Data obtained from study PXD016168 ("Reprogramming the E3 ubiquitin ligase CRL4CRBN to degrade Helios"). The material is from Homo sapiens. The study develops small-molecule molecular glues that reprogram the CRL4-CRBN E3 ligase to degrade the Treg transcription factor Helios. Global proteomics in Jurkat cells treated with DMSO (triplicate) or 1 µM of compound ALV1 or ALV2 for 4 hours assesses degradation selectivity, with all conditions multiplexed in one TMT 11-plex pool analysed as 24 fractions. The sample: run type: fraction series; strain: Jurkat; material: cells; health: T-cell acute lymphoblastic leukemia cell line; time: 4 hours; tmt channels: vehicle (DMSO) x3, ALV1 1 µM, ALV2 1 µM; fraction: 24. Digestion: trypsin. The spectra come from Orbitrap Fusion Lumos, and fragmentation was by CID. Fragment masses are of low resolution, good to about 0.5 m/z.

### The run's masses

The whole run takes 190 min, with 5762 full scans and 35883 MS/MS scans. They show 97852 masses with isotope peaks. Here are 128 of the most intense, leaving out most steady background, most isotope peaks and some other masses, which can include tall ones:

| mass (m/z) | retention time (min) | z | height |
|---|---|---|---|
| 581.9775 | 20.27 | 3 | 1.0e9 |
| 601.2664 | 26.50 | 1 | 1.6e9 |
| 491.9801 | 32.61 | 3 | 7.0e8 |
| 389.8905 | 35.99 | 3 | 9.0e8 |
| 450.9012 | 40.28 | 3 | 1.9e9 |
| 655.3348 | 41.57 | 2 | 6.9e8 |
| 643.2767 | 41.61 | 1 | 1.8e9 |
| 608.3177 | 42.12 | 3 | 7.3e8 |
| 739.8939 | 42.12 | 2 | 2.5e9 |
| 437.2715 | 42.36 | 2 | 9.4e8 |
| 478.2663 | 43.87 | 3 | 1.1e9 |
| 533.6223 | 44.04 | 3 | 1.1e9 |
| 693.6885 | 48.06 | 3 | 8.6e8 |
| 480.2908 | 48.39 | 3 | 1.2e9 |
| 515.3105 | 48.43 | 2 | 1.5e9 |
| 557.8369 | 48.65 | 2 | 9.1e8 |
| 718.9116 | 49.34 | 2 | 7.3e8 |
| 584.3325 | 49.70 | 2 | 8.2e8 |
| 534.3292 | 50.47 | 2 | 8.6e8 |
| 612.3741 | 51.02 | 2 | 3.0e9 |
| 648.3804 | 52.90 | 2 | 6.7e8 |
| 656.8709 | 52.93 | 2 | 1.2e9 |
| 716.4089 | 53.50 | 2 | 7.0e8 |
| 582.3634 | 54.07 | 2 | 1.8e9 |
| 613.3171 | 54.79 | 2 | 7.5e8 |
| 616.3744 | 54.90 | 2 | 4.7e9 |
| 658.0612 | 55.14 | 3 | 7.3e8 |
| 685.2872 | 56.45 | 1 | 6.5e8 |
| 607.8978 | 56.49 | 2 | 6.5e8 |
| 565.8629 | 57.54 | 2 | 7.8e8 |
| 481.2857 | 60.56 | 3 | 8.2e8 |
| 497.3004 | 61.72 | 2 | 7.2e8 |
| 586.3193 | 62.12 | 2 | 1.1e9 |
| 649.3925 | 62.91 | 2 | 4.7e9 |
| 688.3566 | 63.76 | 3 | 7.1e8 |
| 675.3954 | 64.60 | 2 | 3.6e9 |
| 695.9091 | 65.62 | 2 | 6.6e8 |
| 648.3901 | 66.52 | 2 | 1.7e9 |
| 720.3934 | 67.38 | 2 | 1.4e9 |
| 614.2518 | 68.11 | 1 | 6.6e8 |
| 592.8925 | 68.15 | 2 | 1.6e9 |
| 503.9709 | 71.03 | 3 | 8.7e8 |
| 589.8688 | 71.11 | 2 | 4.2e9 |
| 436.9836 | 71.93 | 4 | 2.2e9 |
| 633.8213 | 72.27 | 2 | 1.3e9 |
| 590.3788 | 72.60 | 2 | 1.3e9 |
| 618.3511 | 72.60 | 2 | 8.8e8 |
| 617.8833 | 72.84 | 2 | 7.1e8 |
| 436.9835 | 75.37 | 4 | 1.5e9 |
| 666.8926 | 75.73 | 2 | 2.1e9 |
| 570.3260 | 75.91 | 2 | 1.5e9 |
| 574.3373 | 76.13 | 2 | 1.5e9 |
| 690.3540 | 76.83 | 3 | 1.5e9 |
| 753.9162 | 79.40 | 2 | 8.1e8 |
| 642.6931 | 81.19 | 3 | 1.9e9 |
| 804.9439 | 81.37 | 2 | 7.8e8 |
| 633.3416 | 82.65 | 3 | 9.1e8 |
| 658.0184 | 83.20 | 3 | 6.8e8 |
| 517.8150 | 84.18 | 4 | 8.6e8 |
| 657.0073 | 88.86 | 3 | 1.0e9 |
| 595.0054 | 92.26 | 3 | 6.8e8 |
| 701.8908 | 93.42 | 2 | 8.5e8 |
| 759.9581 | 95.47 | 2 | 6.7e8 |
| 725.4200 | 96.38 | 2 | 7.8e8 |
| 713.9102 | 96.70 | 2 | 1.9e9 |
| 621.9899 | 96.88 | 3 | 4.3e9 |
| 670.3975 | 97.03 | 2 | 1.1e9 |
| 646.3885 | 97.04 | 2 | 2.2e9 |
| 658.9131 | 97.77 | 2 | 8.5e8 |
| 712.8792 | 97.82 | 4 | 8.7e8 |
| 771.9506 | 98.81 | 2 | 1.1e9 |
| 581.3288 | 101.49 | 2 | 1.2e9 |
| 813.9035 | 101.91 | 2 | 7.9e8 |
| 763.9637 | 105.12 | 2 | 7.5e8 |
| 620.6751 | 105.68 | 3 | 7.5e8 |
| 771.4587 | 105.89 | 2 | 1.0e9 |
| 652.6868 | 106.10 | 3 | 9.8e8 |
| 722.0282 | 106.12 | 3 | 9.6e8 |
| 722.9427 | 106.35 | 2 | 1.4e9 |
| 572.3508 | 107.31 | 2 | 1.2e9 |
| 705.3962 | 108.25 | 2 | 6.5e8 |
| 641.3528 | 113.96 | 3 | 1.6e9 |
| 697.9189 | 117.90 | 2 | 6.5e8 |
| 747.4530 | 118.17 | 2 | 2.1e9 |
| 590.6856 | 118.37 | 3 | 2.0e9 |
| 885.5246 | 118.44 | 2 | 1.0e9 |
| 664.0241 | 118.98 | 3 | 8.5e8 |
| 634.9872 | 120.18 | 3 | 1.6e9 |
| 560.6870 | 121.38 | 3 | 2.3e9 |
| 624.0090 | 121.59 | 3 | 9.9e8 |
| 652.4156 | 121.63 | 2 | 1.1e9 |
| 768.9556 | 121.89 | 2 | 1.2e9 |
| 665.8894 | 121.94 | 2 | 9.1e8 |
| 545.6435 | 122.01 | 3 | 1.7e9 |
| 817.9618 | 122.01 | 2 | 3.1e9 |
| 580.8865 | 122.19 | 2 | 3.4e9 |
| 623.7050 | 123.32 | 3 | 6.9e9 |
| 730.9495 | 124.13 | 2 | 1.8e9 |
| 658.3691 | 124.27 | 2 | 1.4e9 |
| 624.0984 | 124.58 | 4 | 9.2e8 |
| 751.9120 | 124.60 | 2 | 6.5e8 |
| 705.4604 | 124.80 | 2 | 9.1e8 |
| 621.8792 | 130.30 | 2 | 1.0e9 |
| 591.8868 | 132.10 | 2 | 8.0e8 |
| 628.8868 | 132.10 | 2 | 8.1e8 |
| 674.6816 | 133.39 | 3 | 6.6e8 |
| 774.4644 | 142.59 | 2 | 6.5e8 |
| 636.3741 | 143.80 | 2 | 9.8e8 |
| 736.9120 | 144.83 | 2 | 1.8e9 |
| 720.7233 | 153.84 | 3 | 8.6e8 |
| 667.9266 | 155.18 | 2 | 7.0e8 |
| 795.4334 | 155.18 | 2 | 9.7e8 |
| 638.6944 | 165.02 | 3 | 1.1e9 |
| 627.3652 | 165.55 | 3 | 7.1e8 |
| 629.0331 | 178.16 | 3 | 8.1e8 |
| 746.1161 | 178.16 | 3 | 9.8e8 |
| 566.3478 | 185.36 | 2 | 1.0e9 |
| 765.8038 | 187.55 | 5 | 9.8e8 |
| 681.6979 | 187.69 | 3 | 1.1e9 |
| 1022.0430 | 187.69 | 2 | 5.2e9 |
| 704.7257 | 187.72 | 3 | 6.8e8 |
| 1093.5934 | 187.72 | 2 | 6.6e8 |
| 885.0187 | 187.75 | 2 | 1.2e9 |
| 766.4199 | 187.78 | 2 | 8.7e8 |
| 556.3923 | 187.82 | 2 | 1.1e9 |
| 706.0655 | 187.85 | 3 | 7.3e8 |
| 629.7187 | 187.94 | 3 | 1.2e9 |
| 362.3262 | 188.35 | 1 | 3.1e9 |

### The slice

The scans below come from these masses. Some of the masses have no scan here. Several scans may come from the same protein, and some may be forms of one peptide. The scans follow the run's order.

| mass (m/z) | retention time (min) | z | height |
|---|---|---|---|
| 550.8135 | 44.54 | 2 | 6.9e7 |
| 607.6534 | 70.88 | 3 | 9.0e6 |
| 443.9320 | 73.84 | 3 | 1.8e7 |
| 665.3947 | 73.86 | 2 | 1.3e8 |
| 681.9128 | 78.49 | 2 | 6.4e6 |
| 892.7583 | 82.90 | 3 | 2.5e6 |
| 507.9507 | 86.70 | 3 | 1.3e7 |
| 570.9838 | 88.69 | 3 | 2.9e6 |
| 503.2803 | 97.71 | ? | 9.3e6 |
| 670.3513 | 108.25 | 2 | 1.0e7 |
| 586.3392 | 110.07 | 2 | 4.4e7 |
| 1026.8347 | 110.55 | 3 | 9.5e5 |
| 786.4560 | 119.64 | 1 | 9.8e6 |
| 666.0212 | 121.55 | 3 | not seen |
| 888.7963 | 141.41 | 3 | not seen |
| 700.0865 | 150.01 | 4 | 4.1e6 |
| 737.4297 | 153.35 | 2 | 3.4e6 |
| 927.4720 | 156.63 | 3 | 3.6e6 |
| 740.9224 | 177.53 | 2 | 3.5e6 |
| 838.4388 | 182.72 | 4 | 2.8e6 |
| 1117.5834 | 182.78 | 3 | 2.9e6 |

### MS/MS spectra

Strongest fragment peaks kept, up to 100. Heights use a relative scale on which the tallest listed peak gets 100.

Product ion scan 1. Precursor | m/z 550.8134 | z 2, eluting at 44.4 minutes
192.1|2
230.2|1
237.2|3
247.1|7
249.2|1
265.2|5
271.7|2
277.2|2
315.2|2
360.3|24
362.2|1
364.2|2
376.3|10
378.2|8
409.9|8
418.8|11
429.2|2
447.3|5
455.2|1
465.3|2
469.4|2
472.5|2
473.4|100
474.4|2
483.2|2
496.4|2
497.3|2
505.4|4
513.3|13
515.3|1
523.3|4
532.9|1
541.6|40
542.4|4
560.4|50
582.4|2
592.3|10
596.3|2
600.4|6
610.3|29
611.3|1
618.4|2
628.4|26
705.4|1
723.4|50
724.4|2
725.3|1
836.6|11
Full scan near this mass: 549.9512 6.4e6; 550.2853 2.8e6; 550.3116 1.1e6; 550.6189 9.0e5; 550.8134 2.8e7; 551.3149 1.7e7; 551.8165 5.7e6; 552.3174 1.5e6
Leading candidate: YTIYSPK[TMT6plex] (prob. 99%)
Source protein: Leucine--tRNA ligase, cytoplasmic (LARS1, Q9P2J5)
Peak identities: y2 473.4, y4 723.4, y3 560.4, parent-H2O++ 541.6, b5-H2O 610.3, b5 628.4, b3-H2O 360.3, a4 513.3, y5 836.6, y5++ 418.8, y1 376.3, y5-H2O++ 409.9, b3 378.2, b2-H2O 247.1, a5 600.4, b2 265.2, b4-H2O 523.3, a2 237.2, y4 iso1 724.4, y2 iso1 474.4, b5-H2O iso1 611.3

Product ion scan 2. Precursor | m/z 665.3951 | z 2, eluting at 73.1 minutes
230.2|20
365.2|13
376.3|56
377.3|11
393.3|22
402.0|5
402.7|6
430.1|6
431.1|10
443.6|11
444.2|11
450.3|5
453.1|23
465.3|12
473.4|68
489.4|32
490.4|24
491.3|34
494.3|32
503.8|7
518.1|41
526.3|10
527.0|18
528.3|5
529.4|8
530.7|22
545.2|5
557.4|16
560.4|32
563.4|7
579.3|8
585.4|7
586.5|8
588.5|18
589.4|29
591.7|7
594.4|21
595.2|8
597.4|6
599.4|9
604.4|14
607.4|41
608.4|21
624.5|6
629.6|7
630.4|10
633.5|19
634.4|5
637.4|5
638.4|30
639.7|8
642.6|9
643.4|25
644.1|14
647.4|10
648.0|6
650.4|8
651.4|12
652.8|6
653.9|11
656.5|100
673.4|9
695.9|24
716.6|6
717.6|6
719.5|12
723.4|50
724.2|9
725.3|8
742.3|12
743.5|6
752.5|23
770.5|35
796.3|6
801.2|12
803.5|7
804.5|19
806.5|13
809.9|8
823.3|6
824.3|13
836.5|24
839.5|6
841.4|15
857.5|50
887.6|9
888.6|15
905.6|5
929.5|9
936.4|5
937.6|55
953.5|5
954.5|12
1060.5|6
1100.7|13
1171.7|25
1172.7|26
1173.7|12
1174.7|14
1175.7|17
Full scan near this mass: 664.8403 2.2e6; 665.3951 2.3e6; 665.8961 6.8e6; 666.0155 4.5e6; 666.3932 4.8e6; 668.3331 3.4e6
Compared with scan 1, the neutral mass is about 229.16 Da heavier. Shared peaks include scan 1's y1, y2, y3, y4 and y5. Moved by the same mass: that scan's b2 to 494.3, b3 to 607.4, b5 to 857.5.
Leading candidate: [TMT6plex]-YTIYSPK[TMT6plex] (prob. 99%)
Source protein: Leucine--tRNA ligase, cytoplasmic (LARS1, Q9P2J5)
Peak identities: parent-H2O++ 656.5, y2 473.4, y1 376.3, y6 937.6, y4 723.4, b5 857.5, b3 607.4, b4 770.5, b2 494.3, y3 560.4, b3-H2O 589.4, y5 836.5, b4-H2O 752.5, b1 393.3, b3 iso1 608.4, a1 365.2, b6 954.5, y1 iso1 377.3, y4 iso1 724.2, b5-H2O 839.5

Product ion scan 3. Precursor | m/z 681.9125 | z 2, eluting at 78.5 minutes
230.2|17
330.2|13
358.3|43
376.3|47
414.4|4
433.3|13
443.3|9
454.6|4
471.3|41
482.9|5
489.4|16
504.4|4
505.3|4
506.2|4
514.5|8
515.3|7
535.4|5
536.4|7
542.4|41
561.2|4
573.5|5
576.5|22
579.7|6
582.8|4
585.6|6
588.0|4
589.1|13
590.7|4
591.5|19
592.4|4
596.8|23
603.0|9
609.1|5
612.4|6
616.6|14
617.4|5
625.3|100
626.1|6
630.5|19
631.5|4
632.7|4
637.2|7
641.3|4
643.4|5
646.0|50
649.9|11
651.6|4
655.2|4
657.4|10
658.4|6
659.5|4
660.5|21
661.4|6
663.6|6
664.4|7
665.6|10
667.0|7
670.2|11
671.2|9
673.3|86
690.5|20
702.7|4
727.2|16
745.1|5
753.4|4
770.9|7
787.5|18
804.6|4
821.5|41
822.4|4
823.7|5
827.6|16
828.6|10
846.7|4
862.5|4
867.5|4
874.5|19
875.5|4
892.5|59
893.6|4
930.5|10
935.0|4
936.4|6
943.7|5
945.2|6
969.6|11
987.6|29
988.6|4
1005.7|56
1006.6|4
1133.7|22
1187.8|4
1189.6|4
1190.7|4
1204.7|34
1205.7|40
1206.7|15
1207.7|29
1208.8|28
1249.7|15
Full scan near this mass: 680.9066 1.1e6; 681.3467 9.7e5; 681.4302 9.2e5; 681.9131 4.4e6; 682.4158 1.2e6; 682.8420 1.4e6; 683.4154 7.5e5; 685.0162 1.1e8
Leading candidate: [TMT6plex]-QLAMNSIK[TMT6plex] (prob. 99%)
Source protein: Adenosine deaminase 2 (ADA2, Q9NZK5)
Peak identities: parent-H2O++ 673.3, y6 892.5, y7 1005.7, y1 376.3, b1 358.3, b2 471.3, b3 542.4, y5 821.5, b7 or y7-H2O 987.6, y3 576.5, y4 690.5, b6 874.5, b5 787.5, y2 489.4, a1 330.2, b7-H2O 969.6, a2 443.3, y5-NH3 804.6, y5 iso1 822.4, y7 iso1 1006.6, y6 iso1 893.6

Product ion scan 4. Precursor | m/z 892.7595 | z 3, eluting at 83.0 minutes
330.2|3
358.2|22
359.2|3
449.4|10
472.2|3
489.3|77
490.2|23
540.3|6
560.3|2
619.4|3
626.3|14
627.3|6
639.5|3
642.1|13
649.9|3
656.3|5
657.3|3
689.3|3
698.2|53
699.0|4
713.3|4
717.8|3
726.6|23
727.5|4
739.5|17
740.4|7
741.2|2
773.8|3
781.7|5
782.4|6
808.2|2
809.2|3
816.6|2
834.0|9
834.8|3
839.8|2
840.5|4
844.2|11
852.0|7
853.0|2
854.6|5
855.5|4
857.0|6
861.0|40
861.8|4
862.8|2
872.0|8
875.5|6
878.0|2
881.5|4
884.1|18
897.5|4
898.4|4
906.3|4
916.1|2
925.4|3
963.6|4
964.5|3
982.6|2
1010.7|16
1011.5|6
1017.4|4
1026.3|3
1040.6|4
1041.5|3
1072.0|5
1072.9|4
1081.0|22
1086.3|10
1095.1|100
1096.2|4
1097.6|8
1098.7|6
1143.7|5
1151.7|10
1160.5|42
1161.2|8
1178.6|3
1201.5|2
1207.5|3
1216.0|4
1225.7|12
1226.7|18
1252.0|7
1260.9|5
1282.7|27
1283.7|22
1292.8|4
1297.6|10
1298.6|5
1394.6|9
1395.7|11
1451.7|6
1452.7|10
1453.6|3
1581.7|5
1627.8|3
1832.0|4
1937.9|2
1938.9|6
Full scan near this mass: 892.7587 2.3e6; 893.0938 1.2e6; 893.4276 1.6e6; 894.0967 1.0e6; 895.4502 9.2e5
Leading candidate: [TMT6plex]-QPPSSNGLSQGPPC[Carbamidomethyl]WDLHPGC[Carbamidomethyl]R (prob. 99%)
Source protein: Partitioning defective 6 homolog alpha (PARD6A, Q9NPB6)
Peak identities: y4 489.3, y11++ 698.2, y21++ 1160.5, b11 1282.7, y4 iso1 490.2, y12++ 726.6, b1 358.2, b11 iso1 1283.7, y6 739.5, b8 or y18-H2O++ 1010.7, y5 626.3, b11++ 642.1, b10 1225.7, y10 1297.6, b7++ 449.4, y11 1394.6, y14++ 834.0, b9 1097.6, y6 iso1 740.4, b9 iso1 1098.7, y5 iso1 627.3, y12 1451.7, y10 iso1 1298.6, b6 840.5, b7 897.5, y8 1040.6, a1 330.2, b1 iso1 359.2, y4-NH3 472.2, b4 639.5, y8 iso1 1041.5, a8 982.6, b16 1937.9

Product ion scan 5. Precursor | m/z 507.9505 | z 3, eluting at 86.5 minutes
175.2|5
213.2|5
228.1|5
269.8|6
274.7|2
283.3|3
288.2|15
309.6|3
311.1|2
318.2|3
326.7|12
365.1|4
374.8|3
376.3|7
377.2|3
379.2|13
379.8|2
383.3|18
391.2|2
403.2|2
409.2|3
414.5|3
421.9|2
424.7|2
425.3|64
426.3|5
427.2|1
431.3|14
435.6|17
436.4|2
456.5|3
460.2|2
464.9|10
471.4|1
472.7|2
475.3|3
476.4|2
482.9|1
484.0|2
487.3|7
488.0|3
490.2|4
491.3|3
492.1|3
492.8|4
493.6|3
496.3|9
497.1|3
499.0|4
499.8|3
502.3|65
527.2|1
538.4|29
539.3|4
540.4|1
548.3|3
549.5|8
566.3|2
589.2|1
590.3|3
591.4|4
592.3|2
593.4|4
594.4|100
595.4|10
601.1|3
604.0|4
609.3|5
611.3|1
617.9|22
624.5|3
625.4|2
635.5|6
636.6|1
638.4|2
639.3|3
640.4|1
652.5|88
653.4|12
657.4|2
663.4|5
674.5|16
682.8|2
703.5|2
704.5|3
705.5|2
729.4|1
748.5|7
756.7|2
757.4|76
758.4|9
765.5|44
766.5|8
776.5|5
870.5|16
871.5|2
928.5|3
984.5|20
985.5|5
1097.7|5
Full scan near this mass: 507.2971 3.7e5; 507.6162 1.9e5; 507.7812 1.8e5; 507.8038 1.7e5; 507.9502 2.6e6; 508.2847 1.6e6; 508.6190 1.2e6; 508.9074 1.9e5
Leading candidate: [TMT6plex]-SNYYLNIHLR (prob. 99%)
Source protein: Zinc finger protein 217 (ZNF217, O75362)
Peak identities: b3 594.4, y5 652.5, b4 757.4, parent-H2O+++ 502.3, y3 425.3, y6 765.5, y4 538.4, b8++ 617.9, b6 984.5, y6++ 383.3, b5++ 435.6, b9++ 674.5, b5 870.5, y2 288.2, b2 431.3, b4++ 379.2, y5 iso1 653.4, y5++ 326.7, y7++ 464.9, b3 iso1 595.4, b4 iso1 758.4, b7++ 549.5, y6 iso1 766.5, b6 iso1 985.5, b7 1097.7, y3 iso1 426.3, y1 175.2, b6++ 492.8, y4 iso1 539.3, y7 928.5, b5 iso1 871.5

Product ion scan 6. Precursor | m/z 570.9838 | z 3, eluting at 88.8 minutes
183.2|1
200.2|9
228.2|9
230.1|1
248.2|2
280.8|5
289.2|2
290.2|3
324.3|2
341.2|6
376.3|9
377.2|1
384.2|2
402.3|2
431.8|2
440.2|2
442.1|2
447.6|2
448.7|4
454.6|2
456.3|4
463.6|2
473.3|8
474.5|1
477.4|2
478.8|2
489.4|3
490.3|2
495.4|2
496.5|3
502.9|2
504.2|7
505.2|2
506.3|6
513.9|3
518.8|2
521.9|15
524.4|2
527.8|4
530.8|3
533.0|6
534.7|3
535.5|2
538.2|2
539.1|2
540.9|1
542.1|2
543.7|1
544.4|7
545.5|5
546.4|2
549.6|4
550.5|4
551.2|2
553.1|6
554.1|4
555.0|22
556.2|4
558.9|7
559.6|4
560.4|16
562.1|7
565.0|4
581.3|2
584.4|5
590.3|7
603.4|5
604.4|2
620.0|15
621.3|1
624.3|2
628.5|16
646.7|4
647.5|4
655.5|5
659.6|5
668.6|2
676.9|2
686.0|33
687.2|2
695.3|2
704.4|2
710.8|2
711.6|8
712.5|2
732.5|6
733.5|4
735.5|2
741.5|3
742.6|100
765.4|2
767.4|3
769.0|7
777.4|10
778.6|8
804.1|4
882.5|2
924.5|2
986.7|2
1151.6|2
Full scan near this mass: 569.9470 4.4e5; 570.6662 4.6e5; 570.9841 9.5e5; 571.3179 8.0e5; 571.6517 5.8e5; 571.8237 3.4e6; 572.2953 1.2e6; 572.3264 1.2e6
Leading candidate: NILDFPQHVSPSK[TMT6plex] (prob. 99%)
Source protein: Thimet oligopeptidase (THOP1, P52888)
Peak identities: y11++ 742.6, y10++ 686.0, y8++ 555.0, y3 560.4, y9++ 628.5, y1 376.3, b2 228.2, a2 200.2, y7++ 506.3, b3 341.2, b5 603.4, y4 647.5, b4 456.3, b10 1151.6, b5 iso1 604.4, y1 iso1 377.2

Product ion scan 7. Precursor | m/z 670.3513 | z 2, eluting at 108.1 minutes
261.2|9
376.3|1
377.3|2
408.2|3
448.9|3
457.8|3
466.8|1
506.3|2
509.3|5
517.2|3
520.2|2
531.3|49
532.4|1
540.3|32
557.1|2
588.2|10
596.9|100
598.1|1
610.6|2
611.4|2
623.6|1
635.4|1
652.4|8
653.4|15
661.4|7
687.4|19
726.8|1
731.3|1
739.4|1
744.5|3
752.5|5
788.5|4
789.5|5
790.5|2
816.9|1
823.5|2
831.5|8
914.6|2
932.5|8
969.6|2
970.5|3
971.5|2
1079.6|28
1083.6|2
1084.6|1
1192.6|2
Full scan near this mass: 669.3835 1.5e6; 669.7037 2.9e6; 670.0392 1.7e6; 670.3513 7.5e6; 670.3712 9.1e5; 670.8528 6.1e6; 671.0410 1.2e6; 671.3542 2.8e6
Leading candidate: [TMT6plex]-GTEAVGSTFLE (prob. 99%)
Source protein: Alpha-1-antiproteinase (SERPINA1, P34955, Bos taurus), a common contaminant
Peak identities: b9 1079.6, b5 687.4, y6 653.4, b4 588.2, y2 261.2, b7 831.5, b8 932.5, parent-H2O++ 661.4, y7 752.5, y4 509.3, y3 408.2, b3 517.2, b6 744.5, b8-H2O 914.6, y8 823.5, b10 1192.6, y6-H2O 635.4

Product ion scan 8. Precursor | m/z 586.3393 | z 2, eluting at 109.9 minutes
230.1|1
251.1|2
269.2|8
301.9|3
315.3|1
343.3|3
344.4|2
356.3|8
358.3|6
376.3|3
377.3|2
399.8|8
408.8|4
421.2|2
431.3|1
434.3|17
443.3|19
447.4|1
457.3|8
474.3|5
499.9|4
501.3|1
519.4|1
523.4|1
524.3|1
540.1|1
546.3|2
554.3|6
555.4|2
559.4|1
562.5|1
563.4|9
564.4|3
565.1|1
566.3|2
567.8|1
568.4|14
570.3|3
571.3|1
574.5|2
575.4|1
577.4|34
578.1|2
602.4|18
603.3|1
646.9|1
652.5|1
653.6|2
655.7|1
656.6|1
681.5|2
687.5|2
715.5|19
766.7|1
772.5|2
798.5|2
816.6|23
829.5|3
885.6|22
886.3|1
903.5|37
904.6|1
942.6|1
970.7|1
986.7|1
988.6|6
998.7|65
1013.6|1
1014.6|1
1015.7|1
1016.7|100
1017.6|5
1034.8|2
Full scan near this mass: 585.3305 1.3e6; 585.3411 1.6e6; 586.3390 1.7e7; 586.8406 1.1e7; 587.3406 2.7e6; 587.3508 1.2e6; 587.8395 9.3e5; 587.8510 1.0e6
Leading candidate: [TMT6plex]-LMQITSLH (prob. 99%)
Source protein: GMP synthase [glutamine-hydrolyzing] (GMPS, P49915)
Peak identities: b7 1016.7, b7-H2O 998.7, b6 903.5, parent-H2O++ 577.4, b5 816.6, b6-H2O 885.6, b4 715.5, b3 602.4, y3 356.3, y4 457.3, y2 269.2, a7 988.6, b2 474.3, b7 iso1 1017.6, y5 570.3, y7 829.5, b1 343.3, a3 574.5, b5-H2O 798.5, y2-H2O 251.1, b3 iso1 603.3, b6 iso1 904.6, y5 iso1 571.3

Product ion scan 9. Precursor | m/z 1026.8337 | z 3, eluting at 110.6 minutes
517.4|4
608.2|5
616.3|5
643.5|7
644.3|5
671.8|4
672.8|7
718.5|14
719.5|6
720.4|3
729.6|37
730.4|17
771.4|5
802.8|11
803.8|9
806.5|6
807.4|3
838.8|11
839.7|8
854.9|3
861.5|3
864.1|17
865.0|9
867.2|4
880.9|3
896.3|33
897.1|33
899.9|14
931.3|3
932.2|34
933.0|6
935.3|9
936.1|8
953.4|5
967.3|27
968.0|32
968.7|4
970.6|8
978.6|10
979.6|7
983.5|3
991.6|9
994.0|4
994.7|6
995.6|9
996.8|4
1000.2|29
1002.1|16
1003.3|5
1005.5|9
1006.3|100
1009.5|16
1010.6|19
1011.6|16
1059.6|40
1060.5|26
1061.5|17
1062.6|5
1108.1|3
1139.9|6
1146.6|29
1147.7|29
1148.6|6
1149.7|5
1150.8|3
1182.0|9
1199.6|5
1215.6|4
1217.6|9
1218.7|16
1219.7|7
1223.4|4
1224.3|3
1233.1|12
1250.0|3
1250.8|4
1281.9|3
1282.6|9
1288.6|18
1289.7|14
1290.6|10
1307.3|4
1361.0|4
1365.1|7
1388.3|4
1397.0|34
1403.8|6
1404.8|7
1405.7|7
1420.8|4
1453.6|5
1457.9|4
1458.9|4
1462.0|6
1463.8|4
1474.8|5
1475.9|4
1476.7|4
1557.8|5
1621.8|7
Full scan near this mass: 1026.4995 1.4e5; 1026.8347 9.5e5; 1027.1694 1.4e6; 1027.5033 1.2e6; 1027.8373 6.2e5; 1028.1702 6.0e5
Leading candidate: [TMT6plex]-MK[TMT6plex]PPAAC[Carbamidomethyl]AGDM[Oxidation]ADAASPC[Carbamidomethyl]SVVNDLR (prob. 99%)
Source protein: Thimet oligopeptidase (THOP1, P52888)
Peak identities: y9 1059.6, b10++ 729.6, b13++ 896.3, y17++ 897.1, y10 1146.6, b15++ 967.3, y9 iso1 1060.5, b16++ 1010.6, y12 1288.6, b2 718.5, y12 iso1 1289.7, b12++ 838.8, y11 1217.6, y15 1621.8, b2 iso1 719.5, y13 1403.8, y14 1474.8, y5 616.3, y11-H2O 1199.6, b10 1457.9, y14 iso1 1475.9, y4 517.4, b10 iso1 1458.9

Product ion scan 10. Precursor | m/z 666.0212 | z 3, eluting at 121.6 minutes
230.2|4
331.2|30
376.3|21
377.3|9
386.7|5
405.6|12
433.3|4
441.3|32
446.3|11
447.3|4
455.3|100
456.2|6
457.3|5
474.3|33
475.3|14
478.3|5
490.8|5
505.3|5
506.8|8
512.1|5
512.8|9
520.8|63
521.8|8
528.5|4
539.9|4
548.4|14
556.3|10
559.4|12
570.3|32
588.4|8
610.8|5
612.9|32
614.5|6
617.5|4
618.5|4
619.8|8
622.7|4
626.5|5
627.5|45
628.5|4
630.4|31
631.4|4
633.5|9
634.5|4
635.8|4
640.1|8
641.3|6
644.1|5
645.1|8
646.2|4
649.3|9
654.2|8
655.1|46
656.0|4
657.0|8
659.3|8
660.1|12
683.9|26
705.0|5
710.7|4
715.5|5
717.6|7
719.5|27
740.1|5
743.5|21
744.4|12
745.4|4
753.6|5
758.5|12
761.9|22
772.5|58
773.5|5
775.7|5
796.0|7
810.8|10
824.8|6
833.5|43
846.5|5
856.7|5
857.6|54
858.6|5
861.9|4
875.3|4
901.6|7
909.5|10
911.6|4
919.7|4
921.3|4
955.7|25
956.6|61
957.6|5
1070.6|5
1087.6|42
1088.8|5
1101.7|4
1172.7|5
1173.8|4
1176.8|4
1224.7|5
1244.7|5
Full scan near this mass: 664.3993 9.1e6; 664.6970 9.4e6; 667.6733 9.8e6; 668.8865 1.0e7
Leading candidate: [TMT6plex]-EN[Deamidated]GQLHMVNLALDGVR (prob. 95%)
Source protein: Leucine-rich repeat-containing protein 42 (LRRC42, Q9Y546)
Peak identities: b6++ 455.3, b7++ 520.8, y9 956.6, b5 772.5, y8 857.6, b9++ 627.5, b13++ 833.5, y10 1087.6, b2 474.3, b8++ 570.3, y11++ 612.9, y6 630.4, y3 331.2, b11++ 719.5, b10++ 683.9, y14++ 761.9, y7 743.5, b2 iso1 475.3, y5 559.4, parent-H2O+++ 660.1, y7 iso1 744.4, y4 446.3, b6 909.5, b4 659.3, b5 iso1 773.5, y8 iso1 858.6, y9 iso1 957.6, y10 iso1 1088.8, y11 1224.7, y4 iso1 447.3, b15++ 911.6

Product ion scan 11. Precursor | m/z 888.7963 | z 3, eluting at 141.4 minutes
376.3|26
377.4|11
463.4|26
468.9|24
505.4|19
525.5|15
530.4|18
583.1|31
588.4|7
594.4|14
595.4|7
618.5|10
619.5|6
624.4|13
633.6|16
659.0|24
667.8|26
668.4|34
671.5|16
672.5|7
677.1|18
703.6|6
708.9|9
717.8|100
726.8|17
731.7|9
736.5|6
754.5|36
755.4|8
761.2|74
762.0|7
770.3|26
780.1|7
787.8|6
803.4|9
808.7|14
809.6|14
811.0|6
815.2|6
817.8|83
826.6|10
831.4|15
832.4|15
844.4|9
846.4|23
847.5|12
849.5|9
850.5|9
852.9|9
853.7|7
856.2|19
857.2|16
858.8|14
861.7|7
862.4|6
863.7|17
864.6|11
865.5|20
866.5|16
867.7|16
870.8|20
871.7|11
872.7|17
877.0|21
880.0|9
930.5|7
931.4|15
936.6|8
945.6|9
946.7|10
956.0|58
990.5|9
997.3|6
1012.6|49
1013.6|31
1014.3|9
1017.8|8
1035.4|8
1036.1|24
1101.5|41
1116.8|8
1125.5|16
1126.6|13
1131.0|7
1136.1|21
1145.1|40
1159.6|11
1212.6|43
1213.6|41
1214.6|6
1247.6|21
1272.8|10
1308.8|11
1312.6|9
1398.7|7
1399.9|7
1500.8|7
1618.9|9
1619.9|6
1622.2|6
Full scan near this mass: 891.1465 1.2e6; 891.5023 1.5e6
Leading candidate: [TMT6plex]-SLLQHQ[Deamidated]LDTSVSIEEC[Carbamidomethyl]MSK[TMT6plex] (prob. 25%); else [TMT6plex]-SLLQ[Deamidated]HQLDTSVSIEEC[Carbamidomethyl]MSK[TMT6plex] (prob. 15%); else [TMT6plex]-SLLQHQLDTSVSIEEC[Carbamidomethyl]MSK[TMT6plex] selected as M+1 (prob. 10%)
Source protein: RNA-binding protein 41 (RBM41, Q96IZ5), if the peptide is right
Peak identities (top candidate): b15++ 956.0, y6 1012.6, y8 1212.6, b17++ 1101.5, y8 iso1 1213.6, b18++ 1145.1, y4 754.5, b10-H2O++ 668.4, y6 iso1 1013.6, y2 463.4, y1 376.3, b16++ 1036.1, b18-H2O++ 1136.1, y5-H2O 865.5, b11++ 726.8, y7 1125.5, b4 671.5, y3 594.4, y7 iso1 1126.6, y4 iso1 755.4, y10 1398.7, y10 iso1 1399.9, b4 iso1 672.5, y3 iso1 595.4, y4-H2O 736.5

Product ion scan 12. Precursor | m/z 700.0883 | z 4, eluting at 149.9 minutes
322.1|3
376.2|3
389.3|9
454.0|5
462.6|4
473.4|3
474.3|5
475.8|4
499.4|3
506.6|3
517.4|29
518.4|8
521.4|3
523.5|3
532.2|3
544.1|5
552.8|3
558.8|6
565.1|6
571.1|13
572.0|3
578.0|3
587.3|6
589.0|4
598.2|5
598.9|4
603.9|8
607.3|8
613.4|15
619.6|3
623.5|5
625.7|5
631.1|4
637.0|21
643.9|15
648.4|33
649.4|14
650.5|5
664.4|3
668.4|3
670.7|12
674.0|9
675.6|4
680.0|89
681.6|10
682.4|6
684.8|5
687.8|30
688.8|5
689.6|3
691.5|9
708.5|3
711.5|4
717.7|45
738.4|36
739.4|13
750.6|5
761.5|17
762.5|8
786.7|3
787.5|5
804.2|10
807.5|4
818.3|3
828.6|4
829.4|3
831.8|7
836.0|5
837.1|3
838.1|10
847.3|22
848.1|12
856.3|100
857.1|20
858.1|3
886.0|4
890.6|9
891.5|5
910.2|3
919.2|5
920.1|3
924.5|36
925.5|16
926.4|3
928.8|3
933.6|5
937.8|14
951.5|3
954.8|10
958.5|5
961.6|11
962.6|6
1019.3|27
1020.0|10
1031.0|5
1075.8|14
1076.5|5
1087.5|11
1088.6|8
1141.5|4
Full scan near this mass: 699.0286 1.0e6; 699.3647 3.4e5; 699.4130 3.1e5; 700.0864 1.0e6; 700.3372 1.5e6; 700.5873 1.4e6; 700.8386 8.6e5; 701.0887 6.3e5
Leading candidate: [TMT6plex]-ETYDWYPNHHTYAELMQTLR (prob. 99%)
Source protein: Small ribosomal subunit protein mS33 (MRPS33, Q9Y291)
Peak identities: y14++ 856.3, b14+++ 680.0, b15+++ 717.7, b4 738.4, b5 924.5, y5 648.4, y16+++ 687.8, y4 517.4, b14++ 1019.3, b13+++ 637.0, y6 761.5, b5 iso1 925.5, y10++ 613.4, b15++ 1075.8, y15++ 937.8, y5 iso1 649.4, y14+++ 571.1, b4 iso1 739.4, b6 1087.5, y8 961.6, b13++ 954.8, y3 389.3, y7 890.6, y4 iso1 518.4, b6 iso1 1088.6, y6 iso1 762.5, y8 iso1 962.6, y7 iso1 891.5, b3 623.5, y13++ 807.5, y4-H2O 499.4

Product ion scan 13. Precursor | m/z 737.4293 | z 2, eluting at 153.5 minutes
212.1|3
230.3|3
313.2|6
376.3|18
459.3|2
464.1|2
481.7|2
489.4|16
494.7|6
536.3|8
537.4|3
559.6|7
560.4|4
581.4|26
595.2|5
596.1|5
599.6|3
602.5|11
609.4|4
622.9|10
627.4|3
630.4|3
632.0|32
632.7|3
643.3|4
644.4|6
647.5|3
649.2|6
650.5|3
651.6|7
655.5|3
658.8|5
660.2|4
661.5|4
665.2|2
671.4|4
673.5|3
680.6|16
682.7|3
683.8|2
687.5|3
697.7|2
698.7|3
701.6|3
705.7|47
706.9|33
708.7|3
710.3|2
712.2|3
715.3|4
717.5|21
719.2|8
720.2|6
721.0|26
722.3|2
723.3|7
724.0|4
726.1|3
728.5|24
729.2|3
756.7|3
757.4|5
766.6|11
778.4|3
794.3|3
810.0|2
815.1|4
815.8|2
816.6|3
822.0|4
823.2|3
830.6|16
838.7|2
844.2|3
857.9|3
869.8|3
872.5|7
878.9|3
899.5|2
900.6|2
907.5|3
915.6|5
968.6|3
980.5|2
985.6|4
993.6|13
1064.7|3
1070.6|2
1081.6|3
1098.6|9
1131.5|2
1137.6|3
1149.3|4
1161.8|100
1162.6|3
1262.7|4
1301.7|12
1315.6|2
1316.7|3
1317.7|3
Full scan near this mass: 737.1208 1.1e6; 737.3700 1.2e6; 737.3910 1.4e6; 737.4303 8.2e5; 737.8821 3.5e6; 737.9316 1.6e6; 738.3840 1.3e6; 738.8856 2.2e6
Leading candidate: NPTPAYLDLLK[TMT6plex] (prob. 99%)
Source protein: Zinc finger protein 217 (ZNF217, O75362)
Peak identities: y8 1161.8, y9++ 632.0, y8++ 581.4, parent-H2O++ 728.5, y4 717.5, y1 376.3, y10++ 680.6, y2 489.4, y5 830.6, y6 993.6, y3 602.5, y9-H2O++ 622.9, b10 1098.6, b8 872.5, b3 313.2, b6 644.4, b7 757.4, b9 985.6, y9 1262.7, y7 1064.7, b2 212.1, y8 iso1 1162.6, b9-NH3 968.6, b10-NH3 1081.6

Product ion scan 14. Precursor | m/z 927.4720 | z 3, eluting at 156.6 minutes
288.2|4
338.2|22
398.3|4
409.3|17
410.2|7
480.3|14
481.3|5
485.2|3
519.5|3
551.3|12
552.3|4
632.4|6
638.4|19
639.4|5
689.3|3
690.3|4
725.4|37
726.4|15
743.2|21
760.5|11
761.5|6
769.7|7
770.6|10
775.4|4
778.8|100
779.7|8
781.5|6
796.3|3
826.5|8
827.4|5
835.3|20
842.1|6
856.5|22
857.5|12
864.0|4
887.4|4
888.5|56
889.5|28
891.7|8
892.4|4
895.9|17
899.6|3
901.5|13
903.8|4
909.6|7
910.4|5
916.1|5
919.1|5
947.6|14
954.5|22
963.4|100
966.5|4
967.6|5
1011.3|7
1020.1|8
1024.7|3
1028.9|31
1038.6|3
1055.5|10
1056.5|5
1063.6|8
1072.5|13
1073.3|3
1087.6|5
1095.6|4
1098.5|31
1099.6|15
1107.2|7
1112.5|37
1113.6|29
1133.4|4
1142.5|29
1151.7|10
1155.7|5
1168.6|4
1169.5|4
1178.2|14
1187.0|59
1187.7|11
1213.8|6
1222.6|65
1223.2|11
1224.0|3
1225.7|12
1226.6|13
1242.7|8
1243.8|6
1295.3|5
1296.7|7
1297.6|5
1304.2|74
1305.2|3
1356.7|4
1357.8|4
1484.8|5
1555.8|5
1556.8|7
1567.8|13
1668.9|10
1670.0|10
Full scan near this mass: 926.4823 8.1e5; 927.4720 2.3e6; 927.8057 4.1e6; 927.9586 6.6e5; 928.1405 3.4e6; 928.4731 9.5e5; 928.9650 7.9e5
Leading candidate: [TMT6plex]-PASFQQPLGSNQALGQAMSSAAAYR (prob. 99%)
Source protein: BBSome complex member BBS4 (BBS4, Q96RK4)
Peak identities: b13++ 778.8, b17++ 963.4, b23++ 1222.6, b22++ 1187.0, b6 888.5, y11 1112.5, y7 725.4, b8 1098.5, b18++ 1028.9, y11 iso1 1113.6, b6 iso1 889.5, y8 856.5, y2 338.2, b12++ 743.2, b14++ 835.3, y6 638.4, y3 409.3, b8 iso1 1099.6, y7 iso1 726.4, y4 480.3, b19++ 1072.5, y12 1225.7, y8 iso1 857.5, y5 551.3, b5 760.5, b14 iso1 1670.0, y10 1055.5, b14 1668.9, b10 1242.7, y13 1296.7, y17++ 842.1, b10 iso1 1243.8, b5 iso1 761.5, b4 632.4, y6 iso1 639.4, y13 iso1 1297.6, b12 1484.8, y10 iso1 1056.5, y4 iso1 481.3, b9 1155.7, b7-H2O 967.6, b13 1555.8, y11-NH3 1095.6, b2 398.3, y5 iso1 552.3, b11 1356.7, y10-NH3 1038.6, b3 485.2

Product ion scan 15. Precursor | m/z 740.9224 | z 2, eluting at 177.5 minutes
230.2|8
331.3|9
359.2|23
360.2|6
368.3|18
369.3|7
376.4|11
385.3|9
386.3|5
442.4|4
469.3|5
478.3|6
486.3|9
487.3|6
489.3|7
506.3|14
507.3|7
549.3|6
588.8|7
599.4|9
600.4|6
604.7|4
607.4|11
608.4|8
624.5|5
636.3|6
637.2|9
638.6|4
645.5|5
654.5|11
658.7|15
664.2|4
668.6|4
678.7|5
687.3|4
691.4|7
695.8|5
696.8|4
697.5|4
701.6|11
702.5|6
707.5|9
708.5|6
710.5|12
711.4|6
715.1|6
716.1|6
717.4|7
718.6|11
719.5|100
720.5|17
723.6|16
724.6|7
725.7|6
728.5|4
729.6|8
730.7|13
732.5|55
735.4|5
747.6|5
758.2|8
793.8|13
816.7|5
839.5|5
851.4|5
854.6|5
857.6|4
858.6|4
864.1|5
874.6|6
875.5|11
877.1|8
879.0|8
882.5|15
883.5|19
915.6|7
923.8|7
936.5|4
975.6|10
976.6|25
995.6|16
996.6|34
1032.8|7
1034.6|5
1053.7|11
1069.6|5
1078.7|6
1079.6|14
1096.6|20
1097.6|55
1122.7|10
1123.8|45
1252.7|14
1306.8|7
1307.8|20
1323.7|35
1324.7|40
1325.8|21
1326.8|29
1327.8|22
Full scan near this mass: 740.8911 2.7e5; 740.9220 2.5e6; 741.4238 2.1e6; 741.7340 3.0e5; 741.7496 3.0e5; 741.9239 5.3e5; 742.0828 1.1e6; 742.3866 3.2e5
Leading candidate: [TMT6plex]-EFTQFLTPLR (prob. 99%)
Source protein: Protein tyrosine phosphatase domain-containing protein 1 (PTPDC1, A2A3K4)
Peak identities: b1 359.2, b7 1096.6, y3-NH3 368.3, b6 995.6, b5 882.5, b2 506.3, b7-NH3 1079.6, b3 607.4, y8 975.6, y9 1122.7, a4 707.5, a1 331.3, y4 486.3, y3 385.3, y5 599.4, b4-H2O 717.4, b9 1306.8, y7 874.6, b1 iso1 360.2, a2 478.3, b7-H2O 1078.7, b4 735.4, y4-NH3 469.3, y6-H2O 728.5

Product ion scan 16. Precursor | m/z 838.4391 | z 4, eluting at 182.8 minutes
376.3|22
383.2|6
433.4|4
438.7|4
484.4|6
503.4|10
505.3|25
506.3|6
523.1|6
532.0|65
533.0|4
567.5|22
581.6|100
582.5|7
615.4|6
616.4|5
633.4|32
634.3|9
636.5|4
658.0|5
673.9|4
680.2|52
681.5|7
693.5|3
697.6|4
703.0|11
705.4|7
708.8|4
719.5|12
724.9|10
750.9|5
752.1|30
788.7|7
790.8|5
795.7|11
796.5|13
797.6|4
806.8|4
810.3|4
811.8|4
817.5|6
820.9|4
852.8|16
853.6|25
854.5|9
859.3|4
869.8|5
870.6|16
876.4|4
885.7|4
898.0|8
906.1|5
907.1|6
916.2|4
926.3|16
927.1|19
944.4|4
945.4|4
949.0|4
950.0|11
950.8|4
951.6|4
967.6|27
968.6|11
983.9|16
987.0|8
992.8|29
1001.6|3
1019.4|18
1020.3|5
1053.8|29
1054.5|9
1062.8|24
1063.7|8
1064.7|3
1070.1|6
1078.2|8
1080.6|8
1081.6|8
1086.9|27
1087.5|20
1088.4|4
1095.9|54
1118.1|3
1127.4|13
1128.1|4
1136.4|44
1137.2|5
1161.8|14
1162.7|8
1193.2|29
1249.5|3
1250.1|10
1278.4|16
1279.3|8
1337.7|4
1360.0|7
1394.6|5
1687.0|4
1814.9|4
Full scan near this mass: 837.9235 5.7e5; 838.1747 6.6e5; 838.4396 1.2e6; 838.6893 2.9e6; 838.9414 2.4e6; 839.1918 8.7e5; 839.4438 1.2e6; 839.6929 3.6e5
Leading candidate: [TMT6plex]-VHLTPVEGVPDSDYINASFINGYQEK[TMT6plex] (prob. 99%)
Source protein: Receptor-type tyrosine-protein phosphatase alpha (PTPRA, P18433)
Peak identities: b9++ 581.6, b8++ 532.0, y17++ 1095.9, b4 680.2, b19++ 1136.4, y3 633.4, b18-H2O++ 1053.8, y6 967.6, y2 505.3, y5 853.6, b18++ or b8 1062.8, y1 376.3, b17++ 1019.4, b15++ 926.3, b16++ 983.9, b22++ 1278.4, b9 1161.8, y4 796.5, y6 iso1 968.6, b7++ 503.4, b21++ 1250.1, y3 iso1 634.3, y5 iso1 854.5, y7 1080.6, b9 iso1 1162.7, b23++ 1360.0, b13++ 788.7, y6++ 484.4, y2 iso1 506.3, y3-H2O 615.4, y9++ 658.0, b6 876.4, y4 iso1 797.6, y10++ 693.5

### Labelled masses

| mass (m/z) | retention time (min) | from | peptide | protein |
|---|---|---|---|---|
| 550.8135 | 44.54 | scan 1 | YTIYSPK[TMT6plex] | LARS1 |
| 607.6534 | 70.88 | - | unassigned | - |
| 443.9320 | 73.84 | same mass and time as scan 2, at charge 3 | [TMT6plex]-YTIYSPK[TMT6plex] | LARS1 |
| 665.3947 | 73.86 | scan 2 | [TMT6plex]-YTIYSPK[TMT6plex] | LARS1 |
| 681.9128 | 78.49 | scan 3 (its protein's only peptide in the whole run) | [TMT6plex]-QLAMNSIK[TMT6plex] | ADA2 (rests on one peptide) |
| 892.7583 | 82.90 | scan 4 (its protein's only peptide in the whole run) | [TMT6plex]-QPPSSNGLSQGPPC[Carbamidomethyl]WDLHPGC[Carbamidomethyl]R | PARD6A (rests on one peptide) |
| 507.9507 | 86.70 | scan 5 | [TMT6plex]-SNYYLNIHLR | ZNF217 |
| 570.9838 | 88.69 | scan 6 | NILDFPQHVSPSK[TMT6plex] | THOP1 |
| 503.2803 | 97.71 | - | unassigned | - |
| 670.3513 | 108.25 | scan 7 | [TMT6plex]-GTEAVGSTFLE | SERPINA1 of Bos taurus, a contaminant |
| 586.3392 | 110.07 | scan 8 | [TMT6plex]-LMQITSLH | GMPS |
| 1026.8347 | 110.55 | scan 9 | [TMT6plex]-MK[TMT6plex]PPAAC[Carbamidomethyl]AGDM[Oxidation]ADAASPC[Carbamidomethyl]SVVNDLR | THOP1 |
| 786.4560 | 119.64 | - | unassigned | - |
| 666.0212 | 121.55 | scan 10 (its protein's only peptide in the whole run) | [TMT6plex]-EN[Deamidated]GQLHMVNLALDGVR | LRRC42 (rests on one peptide) |
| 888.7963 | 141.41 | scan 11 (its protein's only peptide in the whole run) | [TMT6plex]-SLLQHQ[Deamidated]LDTSVSIEEC[Carbamidomethyl]MSK[TMT6plex] (only a guess) | RBM41, if the peptide is right (rests on one peptide) |
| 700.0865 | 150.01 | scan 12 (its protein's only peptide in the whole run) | [TMT6plex]-ETYDWYPNHHTYAELMQTLR | MRPS33 (rests on one peptide) |
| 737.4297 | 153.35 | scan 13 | NPTPAYLDLLK[TMT6plex] | ZNF217 |
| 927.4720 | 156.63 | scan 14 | [TMT6plex]-PASFQQPLGSNQALGQAMSSAAAYR | BBS4 |
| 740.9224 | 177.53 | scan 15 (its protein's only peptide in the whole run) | [TMT6plex]-EFTQFLTPLR | PTPDC1 (rests on one peptide) |
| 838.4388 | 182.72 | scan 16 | [TMT6plex]-VHLTPVEGVPDSDYINASFINGYQEK[TMT6plex] | PTPRA |
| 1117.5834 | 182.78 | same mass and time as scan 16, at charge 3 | [TMT6plex]-VHLTPVEGVPDSDYINASFINGYQEK[TMT6plex] | PTPRA |

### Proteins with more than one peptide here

- Scans 5 and 13: 2 peptides of Zinc finger protein 217 (ZNF217, O75362). These scans cover residues 482-491 and 617-627 of its 1048 residues.
- Scans 6 and 9: 2 peptides of Thimet oligopeptidase (THOP1, P52888). These scans cover residues 1-25 and 80-92 of its 689 residues.